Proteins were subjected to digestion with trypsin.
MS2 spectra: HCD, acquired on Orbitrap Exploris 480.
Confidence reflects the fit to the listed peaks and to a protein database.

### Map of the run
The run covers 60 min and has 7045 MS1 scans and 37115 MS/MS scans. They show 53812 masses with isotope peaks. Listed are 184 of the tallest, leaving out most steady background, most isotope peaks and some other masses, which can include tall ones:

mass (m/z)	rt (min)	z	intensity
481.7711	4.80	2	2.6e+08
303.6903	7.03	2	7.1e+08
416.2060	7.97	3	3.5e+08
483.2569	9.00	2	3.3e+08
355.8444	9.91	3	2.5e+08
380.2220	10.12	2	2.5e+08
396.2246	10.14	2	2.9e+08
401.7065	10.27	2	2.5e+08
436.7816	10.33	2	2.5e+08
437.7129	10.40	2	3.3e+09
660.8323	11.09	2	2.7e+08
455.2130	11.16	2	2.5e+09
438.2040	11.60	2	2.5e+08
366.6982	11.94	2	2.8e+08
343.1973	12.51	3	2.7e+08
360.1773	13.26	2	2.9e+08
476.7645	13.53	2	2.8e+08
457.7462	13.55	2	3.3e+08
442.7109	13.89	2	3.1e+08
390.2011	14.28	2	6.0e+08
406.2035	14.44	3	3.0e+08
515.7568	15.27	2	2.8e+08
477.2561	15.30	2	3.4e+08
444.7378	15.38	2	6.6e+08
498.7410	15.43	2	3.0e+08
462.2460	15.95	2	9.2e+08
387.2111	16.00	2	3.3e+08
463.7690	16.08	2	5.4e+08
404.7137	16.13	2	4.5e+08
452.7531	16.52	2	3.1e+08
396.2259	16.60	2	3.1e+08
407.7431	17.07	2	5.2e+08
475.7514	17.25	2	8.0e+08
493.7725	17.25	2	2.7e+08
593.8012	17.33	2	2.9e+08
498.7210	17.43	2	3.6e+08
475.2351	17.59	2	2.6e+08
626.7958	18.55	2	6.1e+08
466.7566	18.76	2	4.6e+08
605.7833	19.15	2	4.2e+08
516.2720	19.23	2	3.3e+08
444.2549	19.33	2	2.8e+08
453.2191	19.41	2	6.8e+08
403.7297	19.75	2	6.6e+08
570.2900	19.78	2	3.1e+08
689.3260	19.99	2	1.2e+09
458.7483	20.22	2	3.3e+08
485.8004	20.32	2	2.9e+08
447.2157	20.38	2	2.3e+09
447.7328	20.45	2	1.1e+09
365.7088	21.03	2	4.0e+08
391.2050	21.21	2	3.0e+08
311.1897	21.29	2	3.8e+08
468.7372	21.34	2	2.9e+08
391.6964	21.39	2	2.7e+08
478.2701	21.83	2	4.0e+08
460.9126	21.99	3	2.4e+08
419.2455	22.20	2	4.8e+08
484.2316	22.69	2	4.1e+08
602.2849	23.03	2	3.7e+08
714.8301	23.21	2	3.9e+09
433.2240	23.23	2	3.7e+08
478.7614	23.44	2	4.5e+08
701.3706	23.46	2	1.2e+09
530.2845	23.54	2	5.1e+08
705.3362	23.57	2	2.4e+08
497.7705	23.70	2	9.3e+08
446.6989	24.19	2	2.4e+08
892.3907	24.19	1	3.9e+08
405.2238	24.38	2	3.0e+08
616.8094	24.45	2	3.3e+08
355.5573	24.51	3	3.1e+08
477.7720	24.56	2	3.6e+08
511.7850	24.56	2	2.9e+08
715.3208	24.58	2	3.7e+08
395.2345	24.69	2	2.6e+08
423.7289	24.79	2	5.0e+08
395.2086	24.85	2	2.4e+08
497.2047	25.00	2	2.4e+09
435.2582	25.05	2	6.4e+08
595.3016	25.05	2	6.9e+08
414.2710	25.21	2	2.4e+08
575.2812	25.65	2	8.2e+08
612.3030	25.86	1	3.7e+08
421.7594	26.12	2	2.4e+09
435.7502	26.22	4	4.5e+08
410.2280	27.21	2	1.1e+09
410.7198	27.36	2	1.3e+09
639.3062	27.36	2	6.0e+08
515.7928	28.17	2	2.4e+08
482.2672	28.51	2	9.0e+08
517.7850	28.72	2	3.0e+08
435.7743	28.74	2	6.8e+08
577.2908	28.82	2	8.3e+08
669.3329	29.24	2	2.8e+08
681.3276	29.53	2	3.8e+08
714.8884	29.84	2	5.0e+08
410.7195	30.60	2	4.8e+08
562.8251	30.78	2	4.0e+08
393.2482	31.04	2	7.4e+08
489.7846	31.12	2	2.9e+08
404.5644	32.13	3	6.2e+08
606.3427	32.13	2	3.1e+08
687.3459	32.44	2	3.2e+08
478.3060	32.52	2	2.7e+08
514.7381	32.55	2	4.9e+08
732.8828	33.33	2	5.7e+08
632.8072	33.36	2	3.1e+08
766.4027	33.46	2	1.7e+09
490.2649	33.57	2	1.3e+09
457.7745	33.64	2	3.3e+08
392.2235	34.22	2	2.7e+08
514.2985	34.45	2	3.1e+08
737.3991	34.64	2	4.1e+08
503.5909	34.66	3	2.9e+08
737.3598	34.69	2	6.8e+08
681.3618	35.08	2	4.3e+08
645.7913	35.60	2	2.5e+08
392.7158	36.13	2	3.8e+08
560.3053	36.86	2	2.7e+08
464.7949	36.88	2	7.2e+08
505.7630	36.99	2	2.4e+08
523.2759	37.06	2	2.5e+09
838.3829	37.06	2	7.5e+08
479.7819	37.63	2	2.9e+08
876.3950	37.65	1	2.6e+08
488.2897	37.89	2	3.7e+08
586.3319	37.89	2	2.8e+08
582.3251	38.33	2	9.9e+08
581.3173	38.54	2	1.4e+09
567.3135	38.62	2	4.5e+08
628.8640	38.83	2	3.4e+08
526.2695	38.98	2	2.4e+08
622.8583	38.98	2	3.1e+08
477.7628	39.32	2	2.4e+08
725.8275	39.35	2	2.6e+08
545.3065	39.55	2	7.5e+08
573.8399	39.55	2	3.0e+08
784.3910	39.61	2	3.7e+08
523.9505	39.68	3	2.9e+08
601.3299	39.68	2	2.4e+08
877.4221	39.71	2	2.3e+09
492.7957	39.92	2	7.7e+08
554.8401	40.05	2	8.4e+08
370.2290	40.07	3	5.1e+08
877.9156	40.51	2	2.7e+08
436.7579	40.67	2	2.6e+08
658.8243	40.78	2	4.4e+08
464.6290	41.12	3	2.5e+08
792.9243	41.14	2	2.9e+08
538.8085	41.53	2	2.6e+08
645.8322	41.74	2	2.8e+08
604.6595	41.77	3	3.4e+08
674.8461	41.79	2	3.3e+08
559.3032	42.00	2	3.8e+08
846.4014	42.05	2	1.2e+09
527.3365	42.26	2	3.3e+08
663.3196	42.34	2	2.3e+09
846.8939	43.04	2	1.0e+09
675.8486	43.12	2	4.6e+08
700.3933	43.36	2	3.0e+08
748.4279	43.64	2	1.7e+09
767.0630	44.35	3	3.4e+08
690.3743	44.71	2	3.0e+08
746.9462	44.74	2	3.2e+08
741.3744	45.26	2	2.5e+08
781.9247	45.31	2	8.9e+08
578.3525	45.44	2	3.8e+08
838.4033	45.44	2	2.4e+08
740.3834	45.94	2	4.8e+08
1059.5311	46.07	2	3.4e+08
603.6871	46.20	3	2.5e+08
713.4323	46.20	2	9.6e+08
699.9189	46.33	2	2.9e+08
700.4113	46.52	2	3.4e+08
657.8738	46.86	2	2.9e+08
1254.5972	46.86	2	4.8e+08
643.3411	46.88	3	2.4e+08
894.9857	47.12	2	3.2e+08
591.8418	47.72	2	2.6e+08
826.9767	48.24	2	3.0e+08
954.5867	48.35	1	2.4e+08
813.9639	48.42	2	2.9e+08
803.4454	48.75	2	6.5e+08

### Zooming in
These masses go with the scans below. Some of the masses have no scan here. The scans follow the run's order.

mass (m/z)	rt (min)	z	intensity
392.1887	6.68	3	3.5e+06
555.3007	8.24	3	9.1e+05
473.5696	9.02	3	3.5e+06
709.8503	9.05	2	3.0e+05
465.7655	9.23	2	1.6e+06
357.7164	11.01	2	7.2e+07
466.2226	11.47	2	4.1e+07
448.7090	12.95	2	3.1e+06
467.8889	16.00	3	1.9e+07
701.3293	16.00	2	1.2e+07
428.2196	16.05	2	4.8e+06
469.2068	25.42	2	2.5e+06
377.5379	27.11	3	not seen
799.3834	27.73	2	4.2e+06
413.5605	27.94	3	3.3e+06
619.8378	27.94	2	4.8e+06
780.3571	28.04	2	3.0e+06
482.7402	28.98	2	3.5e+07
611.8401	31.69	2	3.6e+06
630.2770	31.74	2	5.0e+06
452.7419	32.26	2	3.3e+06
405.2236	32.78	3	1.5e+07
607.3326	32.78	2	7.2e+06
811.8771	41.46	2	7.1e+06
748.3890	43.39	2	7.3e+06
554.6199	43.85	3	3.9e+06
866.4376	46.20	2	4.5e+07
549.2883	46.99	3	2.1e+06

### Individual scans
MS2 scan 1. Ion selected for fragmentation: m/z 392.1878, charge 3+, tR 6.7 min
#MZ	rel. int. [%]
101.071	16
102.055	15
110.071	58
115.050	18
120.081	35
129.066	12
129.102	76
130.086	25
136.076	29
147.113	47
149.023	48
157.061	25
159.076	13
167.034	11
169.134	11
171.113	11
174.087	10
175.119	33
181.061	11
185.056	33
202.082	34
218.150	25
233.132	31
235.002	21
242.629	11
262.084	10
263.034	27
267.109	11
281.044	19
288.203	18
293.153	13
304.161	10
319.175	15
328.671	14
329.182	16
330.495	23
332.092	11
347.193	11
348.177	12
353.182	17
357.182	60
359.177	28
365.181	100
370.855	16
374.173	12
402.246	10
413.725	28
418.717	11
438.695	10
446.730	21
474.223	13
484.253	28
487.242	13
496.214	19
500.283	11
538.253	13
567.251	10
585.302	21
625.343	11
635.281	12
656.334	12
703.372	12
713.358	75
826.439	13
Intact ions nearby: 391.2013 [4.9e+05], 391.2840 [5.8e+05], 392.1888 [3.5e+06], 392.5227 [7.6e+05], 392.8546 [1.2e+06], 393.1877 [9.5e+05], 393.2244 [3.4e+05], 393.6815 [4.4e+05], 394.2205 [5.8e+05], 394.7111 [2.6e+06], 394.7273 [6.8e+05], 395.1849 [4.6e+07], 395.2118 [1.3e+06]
Peptide: SNM(+15.99)LGATHEAK
How sure: near certain
Fragment assignments:
- y1, 147.11
- y2, 218.15
- y3, 347.19
- y4, 484.25
- y4(2+), 242.63
- y5, 585.30
- y5(2+), 293.15
- y6, 656.33
- y6(2+), 328.67
- y7, 713.36
- y7(2+), 357.18
- y8, 826.44
- y8(2+), 413.73
- y9(2+), 487.24
- b2, 202.08
- y1-H2O, 129.10
- y1-NH3, 130.09
- y3-H2O, 329.18
- y7-H2O(2+), 348.18
- b2-NH3, 185.06
- b3-NH3, 332.09
- a2, 174.09
- precursor-CH4SO(3+), 370.86
- immonium E, 102.06
- immonium H, 110.07

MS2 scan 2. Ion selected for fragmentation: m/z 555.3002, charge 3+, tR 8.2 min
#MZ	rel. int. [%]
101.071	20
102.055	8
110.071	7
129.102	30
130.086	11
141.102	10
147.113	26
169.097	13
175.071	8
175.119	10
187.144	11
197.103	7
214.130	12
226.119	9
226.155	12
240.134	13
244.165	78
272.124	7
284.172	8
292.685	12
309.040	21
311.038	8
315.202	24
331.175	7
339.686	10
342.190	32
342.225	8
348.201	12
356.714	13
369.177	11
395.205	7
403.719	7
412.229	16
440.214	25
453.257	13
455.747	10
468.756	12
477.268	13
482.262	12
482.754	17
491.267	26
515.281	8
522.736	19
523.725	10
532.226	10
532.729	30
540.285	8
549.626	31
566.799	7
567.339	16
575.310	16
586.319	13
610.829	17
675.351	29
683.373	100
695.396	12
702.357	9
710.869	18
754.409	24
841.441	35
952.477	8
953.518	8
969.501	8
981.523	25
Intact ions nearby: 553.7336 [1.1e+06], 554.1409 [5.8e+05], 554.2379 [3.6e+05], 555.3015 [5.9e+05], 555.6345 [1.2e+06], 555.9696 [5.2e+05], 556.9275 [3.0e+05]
Peptide: GRKPQQQSAPAAEAPK
How sure: near certain
Fragment assignments:
- y1, 147.11
- y2, 244.17
- y3, 315.20
- y5, 515.28
- y6, 586.32
- y7, 683.37
- y7(2+), 342.19
- y8, 754.41
- y9, 841.44
- y10, 969.50
- b2, 214.13
- b3, 342.23
- b5, 567.34
- b5(2+), 284.17
- b6, 695.40
- b6(2+), 348.20
- b7(2+), 412.23
- b8(2+), 455.75
- b9, 981.52
- b9(2+), 491.27
- b11(2+), 575.31
- b12(2+), 610.83
- b13(2+), 675.35
- b14(2+), 710.87
- y1-H2O, 129.10
- y1-NH3, 130.09
- y2-H2O, 226.16
- y10-NH3, 952.48
- b2-NH3, 197.10
- b6-NH3(2+), 339.69
- b7-NH3(2+), 403.72
- b9-H2O(2+), 482.26
- b9-NH3(2+), 482.75
- b11-NH3(2+), 566.80
- b14-NH3(2+), 702.36
- precursor-NH3(3+), 549.63
- int(AP-CO), 141.10
- int(AP), 169.10
- int(PQ), 226.12
- int(APA), 240.13
- int(AAE), 272.12
- int(PAAE), 369.18
- int(PAAEA), 440.21
- immonium Q, 101.07
- immonium E, 102.06

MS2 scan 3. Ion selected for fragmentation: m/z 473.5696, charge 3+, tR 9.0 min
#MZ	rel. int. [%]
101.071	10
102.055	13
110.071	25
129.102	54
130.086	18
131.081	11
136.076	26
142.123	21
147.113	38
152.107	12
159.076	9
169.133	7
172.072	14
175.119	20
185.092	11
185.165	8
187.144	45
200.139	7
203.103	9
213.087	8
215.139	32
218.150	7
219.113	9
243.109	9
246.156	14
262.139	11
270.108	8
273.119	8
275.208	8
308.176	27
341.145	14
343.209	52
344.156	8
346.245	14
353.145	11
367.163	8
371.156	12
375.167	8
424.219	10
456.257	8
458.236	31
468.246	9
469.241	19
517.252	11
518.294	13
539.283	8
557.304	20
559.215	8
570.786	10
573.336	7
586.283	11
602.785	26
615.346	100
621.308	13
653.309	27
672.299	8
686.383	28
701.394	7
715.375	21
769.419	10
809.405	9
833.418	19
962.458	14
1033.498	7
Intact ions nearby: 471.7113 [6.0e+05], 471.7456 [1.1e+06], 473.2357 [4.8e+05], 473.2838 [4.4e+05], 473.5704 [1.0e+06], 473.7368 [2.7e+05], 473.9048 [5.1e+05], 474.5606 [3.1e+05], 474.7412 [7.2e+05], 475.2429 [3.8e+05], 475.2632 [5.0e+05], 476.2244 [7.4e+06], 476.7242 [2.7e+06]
Peptide: LTGNAEM(+15.99)APGDAKK
How sure: near certain
Fragment assignments:
- y1, 147.11
- y2, 275.21
- y3, 346.25
- y5, 518.29
- y6, 615.35
- y6(2+), 308.18
- y7, 686.38
- y8, 833.42
- y9, 962.46
- y10, 1033.50
- y10(2+), 517.25
- y12(2+), 602.79
- y13(2+), 653.31
- b2, 215.14
- b6, 586.28
- y1-H2O, 129.10
- y1-NH3, 130.09
- y8-CH4SO, 769.42
- y12-CH4SO(2+), 570.79
- y13-CH4SO(2+), 621.31
- a2, 187.14
- int(TG-CO), 131.08
- int(TG), 159.08
- int(GN), 172.07
- int(AK), 200.14
- int(GNA), 243.11
- int(PGD), 270.11
- int(TGN), 273.12
- int(APGD), 341.15
- int(TGNA), 344.16
- int(PGDAK), 469.24
- immonium E, 102.06

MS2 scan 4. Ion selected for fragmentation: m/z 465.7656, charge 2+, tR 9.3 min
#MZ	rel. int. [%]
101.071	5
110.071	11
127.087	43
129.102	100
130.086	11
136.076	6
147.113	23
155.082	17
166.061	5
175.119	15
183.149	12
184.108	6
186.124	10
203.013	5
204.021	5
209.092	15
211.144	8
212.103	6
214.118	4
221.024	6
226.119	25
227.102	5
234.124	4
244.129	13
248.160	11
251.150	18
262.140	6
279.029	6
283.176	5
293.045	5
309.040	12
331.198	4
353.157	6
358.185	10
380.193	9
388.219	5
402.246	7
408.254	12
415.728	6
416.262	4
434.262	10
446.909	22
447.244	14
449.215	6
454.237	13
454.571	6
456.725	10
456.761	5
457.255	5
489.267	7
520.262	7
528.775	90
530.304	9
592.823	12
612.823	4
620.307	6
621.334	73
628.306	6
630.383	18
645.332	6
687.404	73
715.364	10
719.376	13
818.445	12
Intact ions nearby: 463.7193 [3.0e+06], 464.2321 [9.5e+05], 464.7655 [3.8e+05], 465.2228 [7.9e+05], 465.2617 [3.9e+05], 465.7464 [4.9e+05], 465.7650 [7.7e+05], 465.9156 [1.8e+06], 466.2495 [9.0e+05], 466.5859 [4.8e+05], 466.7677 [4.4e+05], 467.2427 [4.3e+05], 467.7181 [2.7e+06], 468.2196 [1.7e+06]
Peptide: DKGPVSVTK
How sure: near certain
Fragment assignments:
- y1, 147.11
- y2, 248.16
- y4, 434.26
- y6, 630.38
- y7, 687.40
- y8(2+), 408.25
- b2, 244.13
- y1-H2O, 129.10
- y1-NH3, 130.09
- b2-H2O, 226.12
- b2-NH3, 227.10
- b4-H2O, 380.19
- precursor-H2O(2+), 456.76
- precursor-NH3(2+), 457.26
- int(KGP), 283.18

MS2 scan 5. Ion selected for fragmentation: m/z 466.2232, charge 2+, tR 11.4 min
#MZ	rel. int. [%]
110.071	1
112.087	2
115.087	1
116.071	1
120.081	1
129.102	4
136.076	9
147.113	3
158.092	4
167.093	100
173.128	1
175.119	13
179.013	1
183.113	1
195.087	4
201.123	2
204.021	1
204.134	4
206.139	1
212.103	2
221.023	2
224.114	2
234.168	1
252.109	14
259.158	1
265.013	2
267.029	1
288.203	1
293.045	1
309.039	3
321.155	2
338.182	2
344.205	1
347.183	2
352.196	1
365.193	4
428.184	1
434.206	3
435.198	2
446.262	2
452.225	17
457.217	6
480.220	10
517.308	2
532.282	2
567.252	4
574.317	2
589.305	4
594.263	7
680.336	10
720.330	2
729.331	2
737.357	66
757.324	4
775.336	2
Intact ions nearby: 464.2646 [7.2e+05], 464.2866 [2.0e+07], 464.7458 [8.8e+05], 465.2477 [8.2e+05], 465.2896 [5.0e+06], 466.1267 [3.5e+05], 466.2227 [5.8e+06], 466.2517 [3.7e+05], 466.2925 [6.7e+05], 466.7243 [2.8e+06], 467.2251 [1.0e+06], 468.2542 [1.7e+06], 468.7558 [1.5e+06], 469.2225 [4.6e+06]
Peptide: no peptide assigned

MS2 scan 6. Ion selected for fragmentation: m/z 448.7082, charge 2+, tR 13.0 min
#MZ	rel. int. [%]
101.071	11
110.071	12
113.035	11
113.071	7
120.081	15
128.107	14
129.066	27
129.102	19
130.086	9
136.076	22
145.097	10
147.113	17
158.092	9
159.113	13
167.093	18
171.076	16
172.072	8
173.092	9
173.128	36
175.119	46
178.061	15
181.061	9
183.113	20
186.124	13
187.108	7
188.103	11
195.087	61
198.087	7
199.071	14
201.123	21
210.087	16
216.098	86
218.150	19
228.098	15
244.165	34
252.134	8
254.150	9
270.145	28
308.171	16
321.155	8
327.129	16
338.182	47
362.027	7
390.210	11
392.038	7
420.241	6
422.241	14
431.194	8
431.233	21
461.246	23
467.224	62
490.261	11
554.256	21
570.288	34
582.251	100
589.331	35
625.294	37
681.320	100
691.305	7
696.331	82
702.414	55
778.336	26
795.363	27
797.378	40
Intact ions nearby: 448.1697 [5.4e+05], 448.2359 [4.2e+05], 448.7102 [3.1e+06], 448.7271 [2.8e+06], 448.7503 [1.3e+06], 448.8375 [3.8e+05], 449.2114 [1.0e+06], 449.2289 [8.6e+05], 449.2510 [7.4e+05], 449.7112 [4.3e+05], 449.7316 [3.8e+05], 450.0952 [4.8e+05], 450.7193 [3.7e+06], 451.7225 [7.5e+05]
Peptide: TNVDEYR
How sure: near certain
Fragment assignments:
- y1, 175.12
- y2, 338.18
- y3, 467.22
- y4, 582.25
- y5, 681.32
- y6, 795.36
- b2, 216.10
- y1-NH3, 158.09
- y2-NH3, 321.16
- y6-NH3, 778.34
- b2-H2O, 198.09
- b2-NH3, 199.07
- a2, 188.10
- immonium Y, 136.08

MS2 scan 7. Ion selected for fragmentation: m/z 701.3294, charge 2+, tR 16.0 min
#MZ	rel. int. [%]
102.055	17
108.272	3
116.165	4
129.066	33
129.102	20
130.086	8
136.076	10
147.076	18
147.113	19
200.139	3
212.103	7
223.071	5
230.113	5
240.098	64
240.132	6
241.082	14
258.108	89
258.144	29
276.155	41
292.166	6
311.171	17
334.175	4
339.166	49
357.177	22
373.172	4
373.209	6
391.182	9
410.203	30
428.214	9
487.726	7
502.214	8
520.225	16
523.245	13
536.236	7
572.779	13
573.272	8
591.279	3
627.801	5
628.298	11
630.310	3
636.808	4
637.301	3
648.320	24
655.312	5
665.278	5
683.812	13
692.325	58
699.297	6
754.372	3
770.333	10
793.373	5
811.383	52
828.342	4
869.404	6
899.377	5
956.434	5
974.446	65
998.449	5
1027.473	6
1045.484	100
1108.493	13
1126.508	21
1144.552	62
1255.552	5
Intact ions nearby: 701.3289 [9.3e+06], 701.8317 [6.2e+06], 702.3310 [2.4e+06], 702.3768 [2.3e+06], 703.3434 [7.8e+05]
Peptide: EQVAYYKEDEK
How sure: near certain
Fragment assignments:
- y1, 147.11
- y2, 276.16
- y3, 391.18
- y4, 520.23
- y5, 648.32
- y6, 811.38
- y7, 974.45
- y7(2+), 487.73
- y8, 1045.48
- y8(2+), 523.25
- y9, 1144.55
- y9(2+), 572.78
- y10(2+), 636.81
- b2, 258.11
- b3, 357.18
- b4, 428.21
- b5, 591.28
- b9, 1126.51
- b10, 1255.55
- y1-H2O, 129.10
- y1-NH3, 130.09
- y2-H2O, 258.14
- y3-H2O, 373.17
- y4-H2O, 502.21
- y5-H2O, 630.31
- y6-H2O, 793.37
- y7-H2O, 956.43
- y8-H2O, 1027.47
- y10-H2O(2+), 627.80
- y10-NH3(2+), 628.30
- b2-H2O, 240.10
- b2-NH3, 241.08
- b3-H2O, 339.17
- b4-H2O, 410.20
- b5-H2O, 573.27
- b9-H2O, 1108.49
- a1, 102.06
- a2, 230.11
- precursor-H2O(2+), 692.33
- int(YK), 292.17
- int(VAY), 334.18
- int(YKED), 536.24
- immonium Y, 136.08

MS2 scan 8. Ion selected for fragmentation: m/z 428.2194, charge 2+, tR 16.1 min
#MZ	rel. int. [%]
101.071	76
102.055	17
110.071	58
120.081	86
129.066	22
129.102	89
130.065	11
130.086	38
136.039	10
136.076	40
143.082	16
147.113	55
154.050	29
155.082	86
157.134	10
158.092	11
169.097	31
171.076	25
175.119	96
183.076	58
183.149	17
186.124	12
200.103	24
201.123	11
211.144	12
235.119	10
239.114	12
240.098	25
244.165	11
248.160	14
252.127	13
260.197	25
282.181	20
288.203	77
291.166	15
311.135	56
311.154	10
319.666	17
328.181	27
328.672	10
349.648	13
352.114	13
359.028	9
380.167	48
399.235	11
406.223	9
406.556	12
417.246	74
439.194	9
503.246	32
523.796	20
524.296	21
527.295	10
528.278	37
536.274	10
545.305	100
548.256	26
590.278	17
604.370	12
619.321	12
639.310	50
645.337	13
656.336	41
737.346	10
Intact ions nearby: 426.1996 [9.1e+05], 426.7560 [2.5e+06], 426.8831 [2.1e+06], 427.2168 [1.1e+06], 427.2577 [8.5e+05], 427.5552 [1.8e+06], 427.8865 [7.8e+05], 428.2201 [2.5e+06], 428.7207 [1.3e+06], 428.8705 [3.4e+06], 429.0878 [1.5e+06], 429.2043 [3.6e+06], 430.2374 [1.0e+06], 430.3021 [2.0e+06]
Peptide: (-17.03)-QAQQELR
How sure: near certain
Fragment assignments:
- y1, 175.12
- y2, 288.20
- y3, 417.25
- y4, 545.31
- b2, 183.08
- b3, 311.14
- b4, 439.19
- y1-NH3, 158.09
- y3-H2O, 399.24
- y4-H2O, 527.30
- y4-NH3, 528.28
- y5-NH3, 656.34
- y5-H2O(2+), 328.18
- y5-NH3(2+), 328.67
- a2, 155.08
- immonium Q, 101.07
- immonium E, 102.06
Another precursor seems to contribute: HNGAPAFSPDGSK, 3+, precursor 428.87. Ions: y1 147.11, y3 291.17, b4 380.17, y5 503.25, b6 548.26, y6 590.28, y7 737.35

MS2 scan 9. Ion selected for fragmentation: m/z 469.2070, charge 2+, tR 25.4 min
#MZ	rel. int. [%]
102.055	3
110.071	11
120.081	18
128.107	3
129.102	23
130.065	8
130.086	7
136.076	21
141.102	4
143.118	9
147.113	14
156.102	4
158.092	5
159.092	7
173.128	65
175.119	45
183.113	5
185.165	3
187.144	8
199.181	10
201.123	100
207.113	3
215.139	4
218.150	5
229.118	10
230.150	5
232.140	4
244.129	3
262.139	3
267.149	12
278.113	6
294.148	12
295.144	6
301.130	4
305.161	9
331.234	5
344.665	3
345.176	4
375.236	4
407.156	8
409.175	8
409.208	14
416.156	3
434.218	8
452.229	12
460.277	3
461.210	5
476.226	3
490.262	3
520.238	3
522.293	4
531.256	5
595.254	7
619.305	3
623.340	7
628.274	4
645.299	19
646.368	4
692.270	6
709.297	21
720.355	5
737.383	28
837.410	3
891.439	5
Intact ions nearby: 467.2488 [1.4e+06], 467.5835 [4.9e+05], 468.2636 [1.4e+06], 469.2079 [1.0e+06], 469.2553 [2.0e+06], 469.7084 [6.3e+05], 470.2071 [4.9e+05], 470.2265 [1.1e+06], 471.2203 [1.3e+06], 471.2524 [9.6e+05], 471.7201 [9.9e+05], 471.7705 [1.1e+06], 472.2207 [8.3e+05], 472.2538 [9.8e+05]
Peptide: DINWDM(+15.99)K
How sure: near certain
Fragment assignments:
- y1, 147.11
- y2, 294.15
- y3, 409.18
- y4, 595.25
- y5, 709.30
- b2, 229.12
- y1-H2O, 129.10
- y1-NH3, 130.09
- y2-CH4SO, 230.15
- y3-CH4SO, 345.18
- y4-CH4SO, 531.26
- y5-CH4SO, 645.30
- y5-NH3, 692.27
- a2, 201.12
- int(NWD), 416.16
- immonium W, 159.09

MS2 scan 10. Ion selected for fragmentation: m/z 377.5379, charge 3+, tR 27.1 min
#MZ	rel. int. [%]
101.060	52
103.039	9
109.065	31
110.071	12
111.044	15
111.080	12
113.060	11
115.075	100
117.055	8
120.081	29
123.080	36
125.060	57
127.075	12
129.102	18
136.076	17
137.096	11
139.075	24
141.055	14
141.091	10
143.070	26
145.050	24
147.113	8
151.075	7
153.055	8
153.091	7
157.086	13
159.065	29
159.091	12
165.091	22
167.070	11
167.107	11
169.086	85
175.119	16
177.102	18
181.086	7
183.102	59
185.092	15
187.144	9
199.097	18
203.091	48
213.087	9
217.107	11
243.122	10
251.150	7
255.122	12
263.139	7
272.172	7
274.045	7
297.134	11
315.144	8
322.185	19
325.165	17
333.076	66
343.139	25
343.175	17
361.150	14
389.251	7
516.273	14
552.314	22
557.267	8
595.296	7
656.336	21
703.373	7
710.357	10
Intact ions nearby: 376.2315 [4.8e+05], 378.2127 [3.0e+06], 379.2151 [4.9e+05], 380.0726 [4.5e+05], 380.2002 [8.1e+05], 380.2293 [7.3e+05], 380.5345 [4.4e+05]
Peptide: unassigned

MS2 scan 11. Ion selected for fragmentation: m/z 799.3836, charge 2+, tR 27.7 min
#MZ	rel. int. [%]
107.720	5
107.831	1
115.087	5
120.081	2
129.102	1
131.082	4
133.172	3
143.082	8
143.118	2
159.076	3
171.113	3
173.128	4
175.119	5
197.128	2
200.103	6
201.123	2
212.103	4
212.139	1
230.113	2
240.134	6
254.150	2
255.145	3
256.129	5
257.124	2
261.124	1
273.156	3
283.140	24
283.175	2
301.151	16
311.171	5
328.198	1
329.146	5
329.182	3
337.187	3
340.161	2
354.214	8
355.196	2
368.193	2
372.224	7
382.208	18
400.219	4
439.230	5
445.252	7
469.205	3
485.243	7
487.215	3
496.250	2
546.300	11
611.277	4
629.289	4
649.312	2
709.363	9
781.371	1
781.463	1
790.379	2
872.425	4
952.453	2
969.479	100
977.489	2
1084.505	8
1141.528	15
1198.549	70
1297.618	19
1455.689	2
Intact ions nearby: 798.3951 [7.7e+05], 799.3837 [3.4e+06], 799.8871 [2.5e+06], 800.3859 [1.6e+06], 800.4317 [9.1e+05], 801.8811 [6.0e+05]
Peptide: AAGTVGGDPYYTGNVR
How sure: near certain
Fragment assignments:
- y1, 175.12
- y4, 445.25
- y5, 546.30
- y6, 709.36
- y7, 872.43
- y8, 969.48
- y8(2+), 485.24
- y9, 1084.51
- y10, 1141.53
- y11, 1198.55
- y12, 1297.62
- y12(2+), 649.31
- y14, 1455.69
- b2, 143.08
- b3, 200.10
- b4, 301.15
- b5, 400.22
- b8, 629.29
- y8-NH3, 952.45
- b4-H2O, 283.14
- b5-H2O, 382.21
- b6-H2O, 439.23
- b7-H2O, 496.25
- b8-H2O, 611.28
- a2, 115.09
- a4, 273.16
- a5, 372.22
- precursor-H2O(2+), 790.38
- int(GT-CO), 131.08
- int(GT), 159.08
- int(TV-CO), 173.13
- int(TV), 201.12
- int(AGT-H2O), 212.10
- int(AGT), 230.11
- int(PY), 261.12
- int(VGGD), 329.15
- int(AGTV), 329.18

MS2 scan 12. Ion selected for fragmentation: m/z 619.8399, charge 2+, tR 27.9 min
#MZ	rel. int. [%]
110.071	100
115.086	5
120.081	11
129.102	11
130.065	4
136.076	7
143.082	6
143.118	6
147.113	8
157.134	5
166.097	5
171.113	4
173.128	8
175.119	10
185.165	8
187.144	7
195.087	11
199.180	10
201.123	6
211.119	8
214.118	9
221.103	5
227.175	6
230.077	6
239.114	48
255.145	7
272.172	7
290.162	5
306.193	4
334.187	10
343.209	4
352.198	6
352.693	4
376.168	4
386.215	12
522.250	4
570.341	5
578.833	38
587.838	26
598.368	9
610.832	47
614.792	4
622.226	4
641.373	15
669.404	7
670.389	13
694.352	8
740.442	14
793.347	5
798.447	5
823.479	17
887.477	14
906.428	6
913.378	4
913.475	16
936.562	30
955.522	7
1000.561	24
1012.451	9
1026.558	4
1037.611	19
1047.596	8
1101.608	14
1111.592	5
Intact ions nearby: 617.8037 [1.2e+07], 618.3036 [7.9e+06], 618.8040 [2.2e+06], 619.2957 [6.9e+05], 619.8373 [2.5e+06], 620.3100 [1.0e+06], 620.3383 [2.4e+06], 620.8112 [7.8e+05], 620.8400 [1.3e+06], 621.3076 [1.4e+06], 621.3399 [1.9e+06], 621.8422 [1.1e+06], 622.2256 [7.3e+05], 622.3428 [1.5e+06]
Peptide: HTIM(+15.99)VANLAPR
How sure: near certain
Fragment assignments:
- y1, 175.12
- y2, 272.17
- y3, 343.21
- y5, 570.34
- y6, 641.37
- y7, 740.44
- y8, 887.48
- y9, 1000.56
- y10, 1101.61
- b2, 239.11
- b3, 352.20
- y2-NH3, 255.15
- y8-CH4SO, 823.48
- y9-CH4SO, 936.56
- y10-CH4SO, 1037.61
- b2-H2O, 221.10
- b3-H2O, 334.19
- a2, 211.12
- precursor-CH4SO(2+), 587.84
- precursor-H2O(2+), 610.83
- int(VA-CO), 143.12
- int(VA), 171.11
- immonium H, 110.07

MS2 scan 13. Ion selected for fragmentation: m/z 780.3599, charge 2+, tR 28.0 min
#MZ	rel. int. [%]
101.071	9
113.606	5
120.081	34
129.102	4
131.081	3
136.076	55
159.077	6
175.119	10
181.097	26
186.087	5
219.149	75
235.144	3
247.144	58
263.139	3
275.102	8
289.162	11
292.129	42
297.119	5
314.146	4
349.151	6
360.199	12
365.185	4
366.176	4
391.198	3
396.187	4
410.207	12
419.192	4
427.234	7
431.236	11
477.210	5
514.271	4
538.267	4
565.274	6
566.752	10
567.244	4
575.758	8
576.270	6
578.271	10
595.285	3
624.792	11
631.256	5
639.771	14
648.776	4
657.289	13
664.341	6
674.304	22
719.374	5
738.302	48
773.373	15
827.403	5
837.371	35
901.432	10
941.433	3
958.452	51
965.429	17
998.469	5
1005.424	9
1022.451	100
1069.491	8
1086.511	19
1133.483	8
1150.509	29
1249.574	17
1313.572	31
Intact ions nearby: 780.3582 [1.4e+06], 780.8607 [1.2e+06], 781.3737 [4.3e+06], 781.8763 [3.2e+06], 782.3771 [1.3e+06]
Peptide: FVYQGQVC(+57.02)M(+15.99)AANR
How sure: near certain
Fragment assignments:
- y1, 175.12
- y2, 289.16
- y3, 360.20
- y4, 431.24
- y5, 578.27
- y6, 738.30
- y7, 837.37
- y7(2+), 419.19
- y8, 965.43
- y9, 1022.45
- y10, 1150.51
- y10(2+), 575.76
- y11, 1313.57
- y11(2+), 657.29
- b2, 247.14
- b3, 410.21
- b4, 538.27
- b5, 595.29
- y5-CH4SO, 514.27
- y6-CH4SO, 674.30
- y7-CH4SO, 773.37
- y8-CH4SO, 901.43
- y9-CH4SO, 958.45
- y9-NH3, 1005.42
- y10-CH4SO, 1086.51
- y10-NH3, 1133.48
- y10-NH3(2+), 567.24
- y11-CH4SO, 1249.57
- y11-NH3(2+), 648.78
- a2, 219.15
- int(QG), 186.09
- int(VY-CO), 235.14
- int(VY), 263.14
- int(YQ), 292.13
- int(QGQ), 314.15
- int(YQG), 349.15
- int(VYQ), 391.20
- int(YQGQ), 477.21
- immonium Q, 101.07
- immonium F, 120.08
- immonium Y, 136.08

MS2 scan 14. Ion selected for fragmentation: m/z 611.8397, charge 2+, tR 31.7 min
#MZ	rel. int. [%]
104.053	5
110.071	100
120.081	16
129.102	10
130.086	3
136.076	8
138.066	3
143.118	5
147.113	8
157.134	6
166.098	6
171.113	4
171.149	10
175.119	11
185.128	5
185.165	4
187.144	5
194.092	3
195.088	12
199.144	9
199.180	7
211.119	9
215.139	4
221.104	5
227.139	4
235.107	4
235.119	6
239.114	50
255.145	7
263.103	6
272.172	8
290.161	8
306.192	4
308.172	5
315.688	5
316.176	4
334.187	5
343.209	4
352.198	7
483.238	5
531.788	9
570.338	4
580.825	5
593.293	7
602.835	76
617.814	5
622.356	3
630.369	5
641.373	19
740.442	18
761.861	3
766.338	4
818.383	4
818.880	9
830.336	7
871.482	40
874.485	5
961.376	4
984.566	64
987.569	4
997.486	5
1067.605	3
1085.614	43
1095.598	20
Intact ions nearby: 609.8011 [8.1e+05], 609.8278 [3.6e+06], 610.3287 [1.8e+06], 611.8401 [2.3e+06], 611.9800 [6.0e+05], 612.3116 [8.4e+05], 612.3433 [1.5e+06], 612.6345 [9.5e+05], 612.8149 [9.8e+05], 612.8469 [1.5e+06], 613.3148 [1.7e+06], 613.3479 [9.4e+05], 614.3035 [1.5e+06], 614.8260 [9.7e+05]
Against scan 12, this peptide measures about 16.00 Da lighter. Recurring here: scan 12's b2, b3, y1, y2, y3, y5, y6 and y7. Shifted by that mass: that scan's y8 to 871.48, y9 to 984.57, y10 to 1085.61.
Peptide: HTIMVANLAPR
How sure: near certain
Fragment assignments:
- y1, 175.12
- y2, 272.17
- y3, 343.21
- y5, 570.34
- y6, 641.37
- y7, 740.44
- y8, 871.48
- y9, 984.57
- y10, 1085.61
- b2, 239.11
- b3, 352.20
- b4, 483.24
- y2-NH3, 255.15
- y10-H2O, 1067.61
- b2-H2O, 221.10
- b3-H2O, 334.19
- a2, 211.12
- precursor-H2O(2+), 602.84
- int(VA-CO), 143.12
- int(LA-CO), 157.13
- int(VA), 171.11
- int(LA), 185.13
- int(TI-CO), 187.14
- int(TI), 215.14
- immonium M, 104.05
- immonium H, 110.07

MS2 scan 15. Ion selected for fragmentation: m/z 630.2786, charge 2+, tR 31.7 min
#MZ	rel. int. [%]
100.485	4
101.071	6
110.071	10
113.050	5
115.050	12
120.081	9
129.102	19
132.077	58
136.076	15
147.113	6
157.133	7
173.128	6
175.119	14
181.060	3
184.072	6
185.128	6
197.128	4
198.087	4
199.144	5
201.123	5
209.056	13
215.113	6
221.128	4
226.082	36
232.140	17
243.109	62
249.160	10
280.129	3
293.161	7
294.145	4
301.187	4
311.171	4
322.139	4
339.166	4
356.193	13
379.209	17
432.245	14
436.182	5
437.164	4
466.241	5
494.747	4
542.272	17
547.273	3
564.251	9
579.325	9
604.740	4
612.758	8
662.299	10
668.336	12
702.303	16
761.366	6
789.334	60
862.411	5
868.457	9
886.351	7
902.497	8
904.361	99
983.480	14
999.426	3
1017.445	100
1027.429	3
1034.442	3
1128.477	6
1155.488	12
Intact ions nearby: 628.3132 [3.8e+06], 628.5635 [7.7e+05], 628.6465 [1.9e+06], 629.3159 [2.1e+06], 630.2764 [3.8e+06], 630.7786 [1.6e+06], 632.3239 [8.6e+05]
Peptide: NQLDSC(+57.02)YFGR
How sure: near certain
Fragment assignments:
- y1, 175.12
- y2, 232.14
- y3, 379.21
- y4, 542.27
- y5, 702.30
- y6, 789.33
- y7, 904.36
- y8, 1017.45
- b2, 243.11
- b3, 356.19
- y7-H2O, 886.35
- y8-H2O, 999.43
- y9-NH3, 1128.48
- y9-H2O(2+), 564.25
- b2-NH3, 226.08
- b3-NH3, 339.17
- a2, 215.11
- immonium Q, 101.07
- immonium F, 120.08
- immonium Y, 136.08

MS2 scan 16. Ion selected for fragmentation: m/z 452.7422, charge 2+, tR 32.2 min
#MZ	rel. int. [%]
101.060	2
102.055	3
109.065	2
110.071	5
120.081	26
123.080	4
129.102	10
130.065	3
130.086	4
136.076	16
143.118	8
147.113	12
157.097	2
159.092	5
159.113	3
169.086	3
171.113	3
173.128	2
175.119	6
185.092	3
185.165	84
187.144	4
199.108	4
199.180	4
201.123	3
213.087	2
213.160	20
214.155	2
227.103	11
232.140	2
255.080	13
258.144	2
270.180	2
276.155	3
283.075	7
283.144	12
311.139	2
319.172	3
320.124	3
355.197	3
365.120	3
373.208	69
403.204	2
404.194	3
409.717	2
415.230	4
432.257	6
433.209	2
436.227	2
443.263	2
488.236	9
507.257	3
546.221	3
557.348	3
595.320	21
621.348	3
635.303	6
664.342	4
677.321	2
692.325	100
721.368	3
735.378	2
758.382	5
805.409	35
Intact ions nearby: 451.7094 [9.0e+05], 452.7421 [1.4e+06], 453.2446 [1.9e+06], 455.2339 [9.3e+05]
Peptide: VLGFDPEK
How sure: near certain
Fragment assignments:
- y1, 147.11
- y2, 276.16
- y3, 373.21
- y4, 488.24
- y5, 635.30
- y6, 692.33
- y7, 805.41
- y7(2+), 403.20
- b2, 213.16
- b3, 270.18
- y1-H2O, 129.10
- y1-NH3, 130.09
- y2-H2O, 258.14
- y3-H2O, 355.20
- a2, 185.17
- int(LG-CO), 143.12
- int(LG), 171.11
- int(DP-CO), 185.09
- int(PE-CO), 199.11
- int(DP), 213.09
- int(PE), 227.10
- int(GFD), 320.12
- int(LGFD), 433.21
- immonium E, 102.06
- immonium F, 120.08

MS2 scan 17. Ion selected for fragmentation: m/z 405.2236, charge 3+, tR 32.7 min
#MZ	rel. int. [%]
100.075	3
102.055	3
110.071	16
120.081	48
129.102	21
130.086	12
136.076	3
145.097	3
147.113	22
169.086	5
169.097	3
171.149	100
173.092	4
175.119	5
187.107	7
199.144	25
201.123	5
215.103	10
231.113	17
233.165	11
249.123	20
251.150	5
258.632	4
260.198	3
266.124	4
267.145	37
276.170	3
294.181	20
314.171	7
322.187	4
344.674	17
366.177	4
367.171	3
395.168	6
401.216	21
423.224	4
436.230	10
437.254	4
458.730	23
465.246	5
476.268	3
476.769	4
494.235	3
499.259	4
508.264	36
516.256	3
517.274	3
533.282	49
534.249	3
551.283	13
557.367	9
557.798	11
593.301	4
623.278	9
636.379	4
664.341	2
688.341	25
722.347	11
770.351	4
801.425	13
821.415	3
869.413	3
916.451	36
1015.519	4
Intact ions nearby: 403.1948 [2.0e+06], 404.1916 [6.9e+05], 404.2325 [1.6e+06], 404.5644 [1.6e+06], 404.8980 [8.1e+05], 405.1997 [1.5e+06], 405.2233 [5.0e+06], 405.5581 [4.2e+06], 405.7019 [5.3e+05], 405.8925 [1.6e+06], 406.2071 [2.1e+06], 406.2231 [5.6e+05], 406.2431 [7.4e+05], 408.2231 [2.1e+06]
Peptide: VVVDLHQEFK
How sure: near certain
Fragment assignments:
- y1, 147.11
- y2, 294.18
- y3, 423.22
- y4, 551.28
- y5, 688.34
- y5(2+), 344.67
- y6, 801.43
- y6(2+), 401.22
- y7, 916.45
- y7(2+), 458.73
- y8, 1015.52
- y8(2+), 508.26
- y9(2+), 557.80
- b2, 199.14
- y1-H2O, 129.10
- y1-NH3, 130.09
- y2-H2O, 276.17
- y8-H2O(2+), 499.26
- a2, 171.15
- int(VD-CO), 187.11
- int(VD), 215.10
- int(LH), 251.15
- int(HQ), 266.12
- int(VVD), 314.17
- int(DLH), 366.18
- int(HQE), 395.17
- int(VDLH), 465.25
- int(DLHQ), 494.24
- immonium E, 102.06
- immonium H, 110.07
- immonium F, 120.08

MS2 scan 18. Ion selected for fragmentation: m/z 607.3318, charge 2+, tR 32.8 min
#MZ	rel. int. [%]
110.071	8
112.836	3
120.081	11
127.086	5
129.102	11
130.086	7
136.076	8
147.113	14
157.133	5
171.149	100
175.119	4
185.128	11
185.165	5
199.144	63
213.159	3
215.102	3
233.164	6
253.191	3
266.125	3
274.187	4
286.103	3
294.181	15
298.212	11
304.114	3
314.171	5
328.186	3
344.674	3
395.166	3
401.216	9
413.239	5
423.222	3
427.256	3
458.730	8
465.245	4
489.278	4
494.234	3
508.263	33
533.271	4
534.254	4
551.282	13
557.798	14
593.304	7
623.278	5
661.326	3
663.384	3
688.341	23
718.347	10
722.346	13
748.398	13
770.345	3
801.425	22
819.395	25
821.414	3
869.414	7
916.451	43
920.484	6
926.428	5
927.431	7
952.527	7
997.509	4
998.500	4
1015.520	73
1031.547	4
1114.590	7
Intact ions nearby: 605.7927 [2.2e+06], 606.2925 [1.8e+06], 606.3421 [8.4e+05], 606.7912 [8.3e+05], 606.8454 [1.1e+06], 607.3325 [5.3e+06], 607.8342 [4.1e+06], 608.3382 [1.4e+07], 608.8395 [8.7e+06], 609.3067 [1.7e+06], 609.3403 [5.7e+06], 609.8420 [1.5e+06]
The same neutral mass as scan 17, in a different charge state and at about the same time. Recurring here: that scan's y5(2+), y6, y6(2+), y7, y7(2+), y8, y8(2+) and y9(2+).
Peptide: VVVDLHQEFK
How sure: near certain
Fragment assignments:
- y1, 147.11
- y2, 294.18
- y3, 423.22
- y4, 551.28
- y5, 688.34
- y5(2+), 344.67
- y6, 801.43
- y6(2+), 401.22
- y7, 916.45
- y7(2+), 458.73
- y8, 1015.52
- y8(2+), 508.26
- y9, 1114.59
- y9(2+), 557.80
- b2, 199.14
- b3, 298.21
- b4, 413.24
- b6, 663.38
- b8, 920.48
- y1-H2O, 129.10
- y1-NH3, 130.09
- y4-H2O, 533.27
- y4-NH3, 534.25
- y8-H2O, 997.51
- y8-NH3, 998.50
- a2, 171.15
- int(VD), 215.10
- int(HQ), 266.13
- int(VVD), 314.17
- int(VDL), 328.19
- int(HQE), 395.17
- int(VVDL), 427.26
- int(VDLH), 465.25
- int(DLHQ), 494.23
- immonium H, 110.07
- immonium F, 120.08

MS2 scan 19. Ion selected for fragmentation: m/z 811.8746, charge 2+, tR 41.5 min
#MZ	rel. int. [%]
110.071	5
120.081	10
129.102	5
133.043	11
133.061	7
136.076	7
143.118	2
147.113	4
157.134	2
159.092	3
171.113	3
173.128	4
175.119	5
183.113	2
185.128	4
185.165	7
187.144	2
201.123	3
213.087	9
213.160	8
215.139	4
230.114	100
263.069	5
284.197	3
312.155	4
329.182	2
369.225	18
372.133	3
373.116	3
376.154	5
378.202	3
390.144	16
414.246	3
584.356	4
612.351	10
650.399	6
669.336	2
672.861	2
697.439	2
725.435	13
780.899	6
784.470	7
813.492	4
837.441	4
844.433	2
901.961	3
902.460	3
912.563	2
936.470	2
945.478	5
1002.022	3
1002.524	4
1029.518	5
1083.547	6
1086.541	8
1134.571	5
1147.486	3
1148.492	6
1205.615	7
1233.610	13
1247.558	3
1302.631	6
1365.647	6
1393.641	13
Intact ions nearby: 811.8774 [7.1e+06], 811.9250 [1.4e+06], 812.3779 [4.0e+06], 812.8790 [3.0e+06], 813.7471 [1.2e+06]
Peptide: VLVYHISGC(+57.02)GFC(+57.02)PN
How sure: near certain
Fragment assignments:
- y1, 133.06
- y2, 230.11
- y3, 390.14
- b2, 213.16
- b5, 612.35
- b6, 725.44
- b9, 1029.52
- b10, 1086.54
- b11, 1233.61
- b12, 1393.64
- y2-NH3, 213.09
- y3-H2O, 372.13
- y3-NH3, 373.12
- a2, 185.17
- a5, 584.36
- a6, 697.44
- a11, 1205.62
- a12, 1365.65
- int(IS-CO), 173.13
- int(IS-H2O), 183.11
- int(IS), 201.12
- immonium H, 110.07
- immonium F, 120.08
- immonium C(cam), 133.04
- immonium Y, 136.08

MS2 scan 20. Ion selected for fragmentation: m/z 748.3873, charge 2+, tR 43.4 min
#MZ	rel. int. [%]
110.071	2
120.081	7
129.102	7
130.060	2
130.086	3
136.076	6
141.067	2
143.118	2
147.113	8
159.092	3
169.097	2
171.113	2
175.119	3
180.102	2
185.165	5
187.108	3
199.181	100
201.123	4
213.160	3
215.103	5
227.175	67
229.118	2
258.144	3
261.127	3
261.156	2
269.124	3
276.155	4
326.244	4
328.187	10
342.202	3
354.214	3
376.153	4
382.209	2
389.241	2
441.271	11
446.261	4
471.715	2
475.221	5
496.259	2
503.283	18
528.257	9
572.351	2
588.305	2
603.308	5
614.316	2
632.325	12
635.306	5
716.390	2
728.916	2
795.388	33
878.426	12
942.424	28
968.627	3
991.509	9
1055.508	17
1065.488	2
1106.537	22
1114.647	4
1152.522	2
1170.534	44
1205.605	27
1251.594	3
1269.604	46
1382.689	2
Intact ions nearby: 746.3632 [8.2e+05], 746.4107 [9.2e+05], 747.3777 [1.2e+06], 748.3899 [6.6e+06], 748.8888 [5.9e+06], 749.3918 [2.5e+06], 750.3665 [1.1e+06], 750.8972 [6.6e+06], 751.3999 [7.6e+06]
Peptide: LIVDLM(+15.99)YEGGLEK
How sure: near certain
Fragment assignments:
- y1, 147.11
- y2, 276.16
- y3, 389.24
- y4, 446.26
- y5, 503.28
- y6, 632.33
- y7, 795.39
- y8, 942.42
- y8(2+), 471.72
- y9, 1055.51
- y9(2+), 528.26
- y10, 1170.53
- y11, 1269.60
- y11(2+), 635.31
- y12, 1382.69
- b2, 227.18
- b3, 326.24
- b4, 441.27
- y1-H2O, 129.10
- y1-NH3, 130.09
- y2-H2O, 258.14
- y6-H2O, 614.32
- y8-CH4SO, 878.43
- y9-CH4SO, 991.51
- y9-CH4SO(2+), 496.26
- y10-CH4SO, 1106.54
- y10-H2O, 1152.52
- y11-CH4SO, 1205.61
- y11-H2O, 1251.59
- y11-CH4SO(2+), 603.31
- a2, 199.18
- precursor-CH4SO(2+), 716.39
- int(GL-CO), 143.12
- int(GL), 171.11
- int(IV-CO), 185.17
- int(VD-CO), 187.11
- int(DL-CO), 201.12
- int(IV), 213.16
- int(VD), 215.10
- int(DL), 229.12
- int(LM(+15.99)), 261.13
- int(IVD), 328.19
- int(DLM(+15.99)), 376.15
- int(VDLM(+15.99)), 475.22
- immonium Y, 136.08

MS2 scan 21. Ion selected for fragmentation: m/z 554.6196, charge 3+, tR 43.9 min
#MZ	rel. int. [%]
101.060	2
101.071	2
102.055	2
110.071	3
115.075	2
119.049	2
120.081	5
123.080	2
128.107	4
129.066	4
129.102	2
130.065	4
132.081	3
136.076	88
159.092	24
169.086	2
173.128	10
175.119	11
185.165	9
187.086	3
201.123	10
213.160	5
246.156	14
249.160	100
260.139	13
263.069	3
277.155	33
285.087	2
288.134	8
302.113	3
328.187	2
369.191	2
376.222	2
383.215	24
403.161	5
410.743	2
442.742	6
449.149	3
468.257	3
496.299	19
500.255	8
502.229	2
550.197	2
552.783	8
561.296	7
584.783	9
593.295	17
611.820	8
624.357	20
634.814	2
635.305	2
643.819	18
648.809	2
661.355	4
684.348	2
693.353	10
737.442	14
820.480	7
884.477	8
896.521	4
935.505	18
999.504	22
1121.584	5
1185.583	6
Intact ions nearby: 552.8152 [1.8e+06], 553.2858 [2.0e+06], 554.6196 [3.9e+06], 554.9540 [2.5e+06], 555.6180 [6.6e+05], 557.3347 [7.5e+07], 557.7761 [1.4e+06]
Peptide: YIVTWDM(+15.99)LQIHAR
How sure: near certain
Fragment assignments:
- y1, 175.12
- y2, 246.16
- y3, 383.22
- y4, 496.30
- y5, 624.36
- y6, 737.44
- y7, 884.48
- y7(2+), 442.74
- y8, 999.50
- y8(2+), 500.26
- y9, 1185.58
- y9(2+), 593.30
- y10(2+), 643.82
- y11(2+), 693.35
- b2, 277.16
- b3, 376.22
- y7-CH4SO, 820.48
- y7-CH4SO(2+), 410.74
- y8-CH4SO, 935.51
- y8-CH4SO(2+), 468.26
- y9-CH4SO, 1121.58
- y9-CH4SO(2+), 561.30
- y9-NH3(2+), 584.78
- y10-CH4SO(2+), 611.82
- y10-H2O(2+), 634.81
- y10-NH3(2+), 635.31
- y11-CH4SO(2+), 661.36
- y11-H2O(2+), 684.35
- a2, 249.16
- int(VT-CO), 173.13
- int(IV-CO), 185.17
- int(VT), 201.12
- int(IV), 213.16
- int(TW-CO), 260.14
- int(DM(+15.99)), 263.07
- int(TW), 288.13
- int(WD), 302.11
- int(TWD), 403.16
- int(WDM(+15.99)), 449.15
- int(VTWD), 502.23
- int(TWDM(+15.99)), 550.20
- immonium Q, 101.07
- immonium H, 110.07
- immonium Y, 136.08
- immonium W, 159.09

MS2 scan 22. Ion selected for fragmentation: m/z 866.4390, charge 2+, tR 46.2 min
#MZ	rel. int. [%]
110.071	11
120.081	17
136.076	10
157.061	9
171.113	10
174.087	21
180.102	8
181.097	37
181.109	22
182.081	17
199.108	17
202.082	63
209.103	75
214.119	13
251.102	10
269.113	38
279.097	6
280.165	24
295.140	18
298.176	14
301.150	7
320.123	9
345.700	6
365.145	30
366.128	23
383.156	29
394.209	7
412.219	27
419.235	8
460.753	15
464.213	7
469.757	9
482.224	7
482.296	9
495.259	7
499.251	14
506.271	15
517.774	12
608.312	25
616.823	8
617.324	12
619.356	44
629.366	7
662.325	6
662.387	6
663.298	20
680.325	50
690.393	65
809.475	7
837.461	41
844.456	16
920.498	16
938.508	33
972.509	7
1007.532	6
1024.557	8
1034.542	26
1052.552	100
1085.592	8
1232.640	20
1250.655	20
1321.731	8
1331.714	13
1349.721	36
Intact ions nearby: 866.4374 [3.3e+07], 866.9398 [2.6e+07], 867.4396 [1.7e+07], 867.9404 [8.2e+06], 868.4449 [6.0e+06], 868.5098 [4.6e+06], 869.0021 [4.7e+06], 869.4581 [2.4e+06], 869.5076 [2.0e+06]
Peptide: HAPSLLAFTNPTVNSY
How sure: near certain
Fragment assignments:
- y1, 182.08
- y2, 269.11
- y3, 383.16
- y4, 482.22
- y6, 680.33
- b2, 209.10
- b5, 506.27
- b6, 619.36
- b7, 690.39
- b8, 837.46
- b8(2+), 419.24
- b9, 938.51
- b9(2+), 469.76
- b10, 1052.55
- b12, 1250.66
- b13, 1349.72
- y2-H2O, 251.10
- y3-H2O, 365.15
- y3-NH3, 366.13
- y4-H2O, 464.21
- y6-NH3, 663.30
- b9-H2O, 920.50
- b9-H2O(2+), 460.75
- b10-H2O, 1034.54
- b10-H2O(2+), 517.77
- b12-H2O, 1232.64
- b12-H2O(2+), 616.82
- b13-H2O, 1331.71
- a2, 181.11
- a10, 1024.56
- a13, 1321.73
- int(PT-CO), 171.11
- int(NS-CO), 174.09
- int(PT-H2O), 181.10
- int(PT), 199.11
- int(NS), 202.08
- int(VN), 214.12
- int(PSL-H2O), 280.17
- int(PSL), 298.18
- int(VNS), 301.15
- int(NPTV), 412.22
- int(PSLLA), 482.30
- int(PTVNS), 499.25
- int(PSLLAF), 629.37
- immonium H, 110.07
- immonium F, 120.08
- immonium Y, 136.08

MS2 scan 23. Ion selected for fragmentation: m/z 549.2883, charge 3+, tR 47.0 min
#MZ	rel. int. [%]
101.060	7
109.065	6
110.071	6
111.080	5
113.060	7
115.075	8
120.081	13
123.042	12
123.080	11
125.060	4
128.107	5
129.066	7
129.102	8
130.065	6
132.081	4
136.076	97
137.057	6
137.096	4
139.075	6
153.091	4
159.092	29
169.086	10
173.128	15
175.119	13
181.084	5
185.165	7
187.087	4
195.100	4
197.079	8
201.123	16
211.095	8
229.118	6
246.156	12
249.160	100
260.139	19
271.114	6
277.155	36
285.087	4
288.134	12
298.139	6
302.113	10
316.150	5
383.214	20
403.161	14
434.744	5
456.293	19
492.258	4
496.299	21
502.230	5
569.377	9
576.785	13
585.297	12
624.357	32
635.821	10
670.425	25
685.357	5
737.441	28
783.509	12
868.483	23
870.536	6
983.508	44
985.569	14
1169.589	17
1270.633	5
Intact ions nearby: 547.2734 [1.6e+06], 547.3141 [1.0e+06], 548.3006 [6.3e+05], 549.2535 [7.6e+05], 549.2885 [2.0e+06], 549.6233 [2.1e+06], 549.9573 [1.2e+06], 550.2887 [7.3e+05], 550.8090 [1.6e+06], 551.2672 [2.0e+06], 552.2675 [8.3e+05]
Against scan 21, the neutral mass is about 15.99 Da lighter. The peaks in common include that scan's b2, y1, y2, y3, y4, y5 and y6. Shifted by that mass, divided by the ion's charge: that scan's y7 to 868.48, y7(2+) to 434.74, y8 to 983.51, y8(2+) to 492.26, y9 to 1169.59.
Peptide: YIVTWDMLQIHAR
How sure: near certain
Fragment assignments:
- y1, 175.12
- y2, 246.16
- y3, 383.21
- y4, 496.30
- y5, 624.36
- y6, 737.44
- y7, 868.48
- y7(2+), 434.74
- y8, 983.51
- y8(2+), 492.26
- y9, 1169.59
- y9(2+), 585.30
- y10, 1270.63
- y10(2+), 635.82
- y11(2+), 685.36
- b2, 277.16
- y9-NH3(2+), 576.79
- a2, 249.16
- int(VT-CO), 173.13
- int(VT), 201.12
- int(TW-CO), 260.14
- int(TW), 288.13
- int(WD), 302.11
- int(TWD), 403.16
- int(VTWD), 502.23
- immonium H, 110.07
- immonium Y, 136.08
- immonium W, 159.09

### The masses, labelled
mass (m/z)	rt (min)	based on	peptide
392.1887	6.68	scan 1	SNM(+15.99)LGATHEAK
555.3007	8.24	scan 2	GRKPQQQSAPAAEAPK
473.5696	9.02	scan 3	LTGNAEM(+15.99)APGDAKK
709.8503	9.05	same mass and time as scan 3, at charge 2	LTGNAEM(+15.99)APGDAKK
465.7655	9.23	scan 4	DKGPVSVTK
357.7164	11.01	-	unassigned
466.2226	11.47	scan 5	unassigned
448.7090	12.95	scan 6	TNVDEYR
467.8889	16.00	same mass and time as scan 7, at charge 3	EQVAYYKEDEK
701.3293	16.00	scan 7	EQVAYYKEDEK
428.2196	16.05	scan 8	(-17.03)-QAQQELR
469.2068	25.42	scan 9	DINWDM(+15.99)K
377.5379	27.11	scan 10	unassigned
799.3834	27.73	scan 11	AAGTVGGDPYYTGNVR
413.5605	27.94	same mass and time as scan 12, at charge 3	HTIM(+15.99)VANLAPR
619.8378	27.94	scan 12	HTIM(+15.99)VANLAPR
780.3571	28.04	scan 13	FVYQGQVC(+57.02)M(+15.99)AANR
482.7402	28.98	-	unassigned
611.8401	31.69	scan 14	HTIMVANLAPR
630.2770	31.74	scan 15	NQLDSC(+57.02)YFGR
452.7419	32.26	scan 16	VLGFDPEK
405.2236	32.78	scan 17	VVVDLHQEFK
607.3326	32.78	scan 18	VVVDLHQEFK
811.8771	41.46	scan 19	VLVYHISGC(+57.02)GFC(+57.02)PN
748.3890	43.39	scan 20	LIVDLM(+15.99)YEGGLEK
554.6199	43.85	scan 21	YIVTWDM(+15.99)LQIHAR
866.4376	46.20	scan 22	HAPSLLAFTNPTVNSY
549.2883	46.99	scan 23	YIVTWDMLQIHAR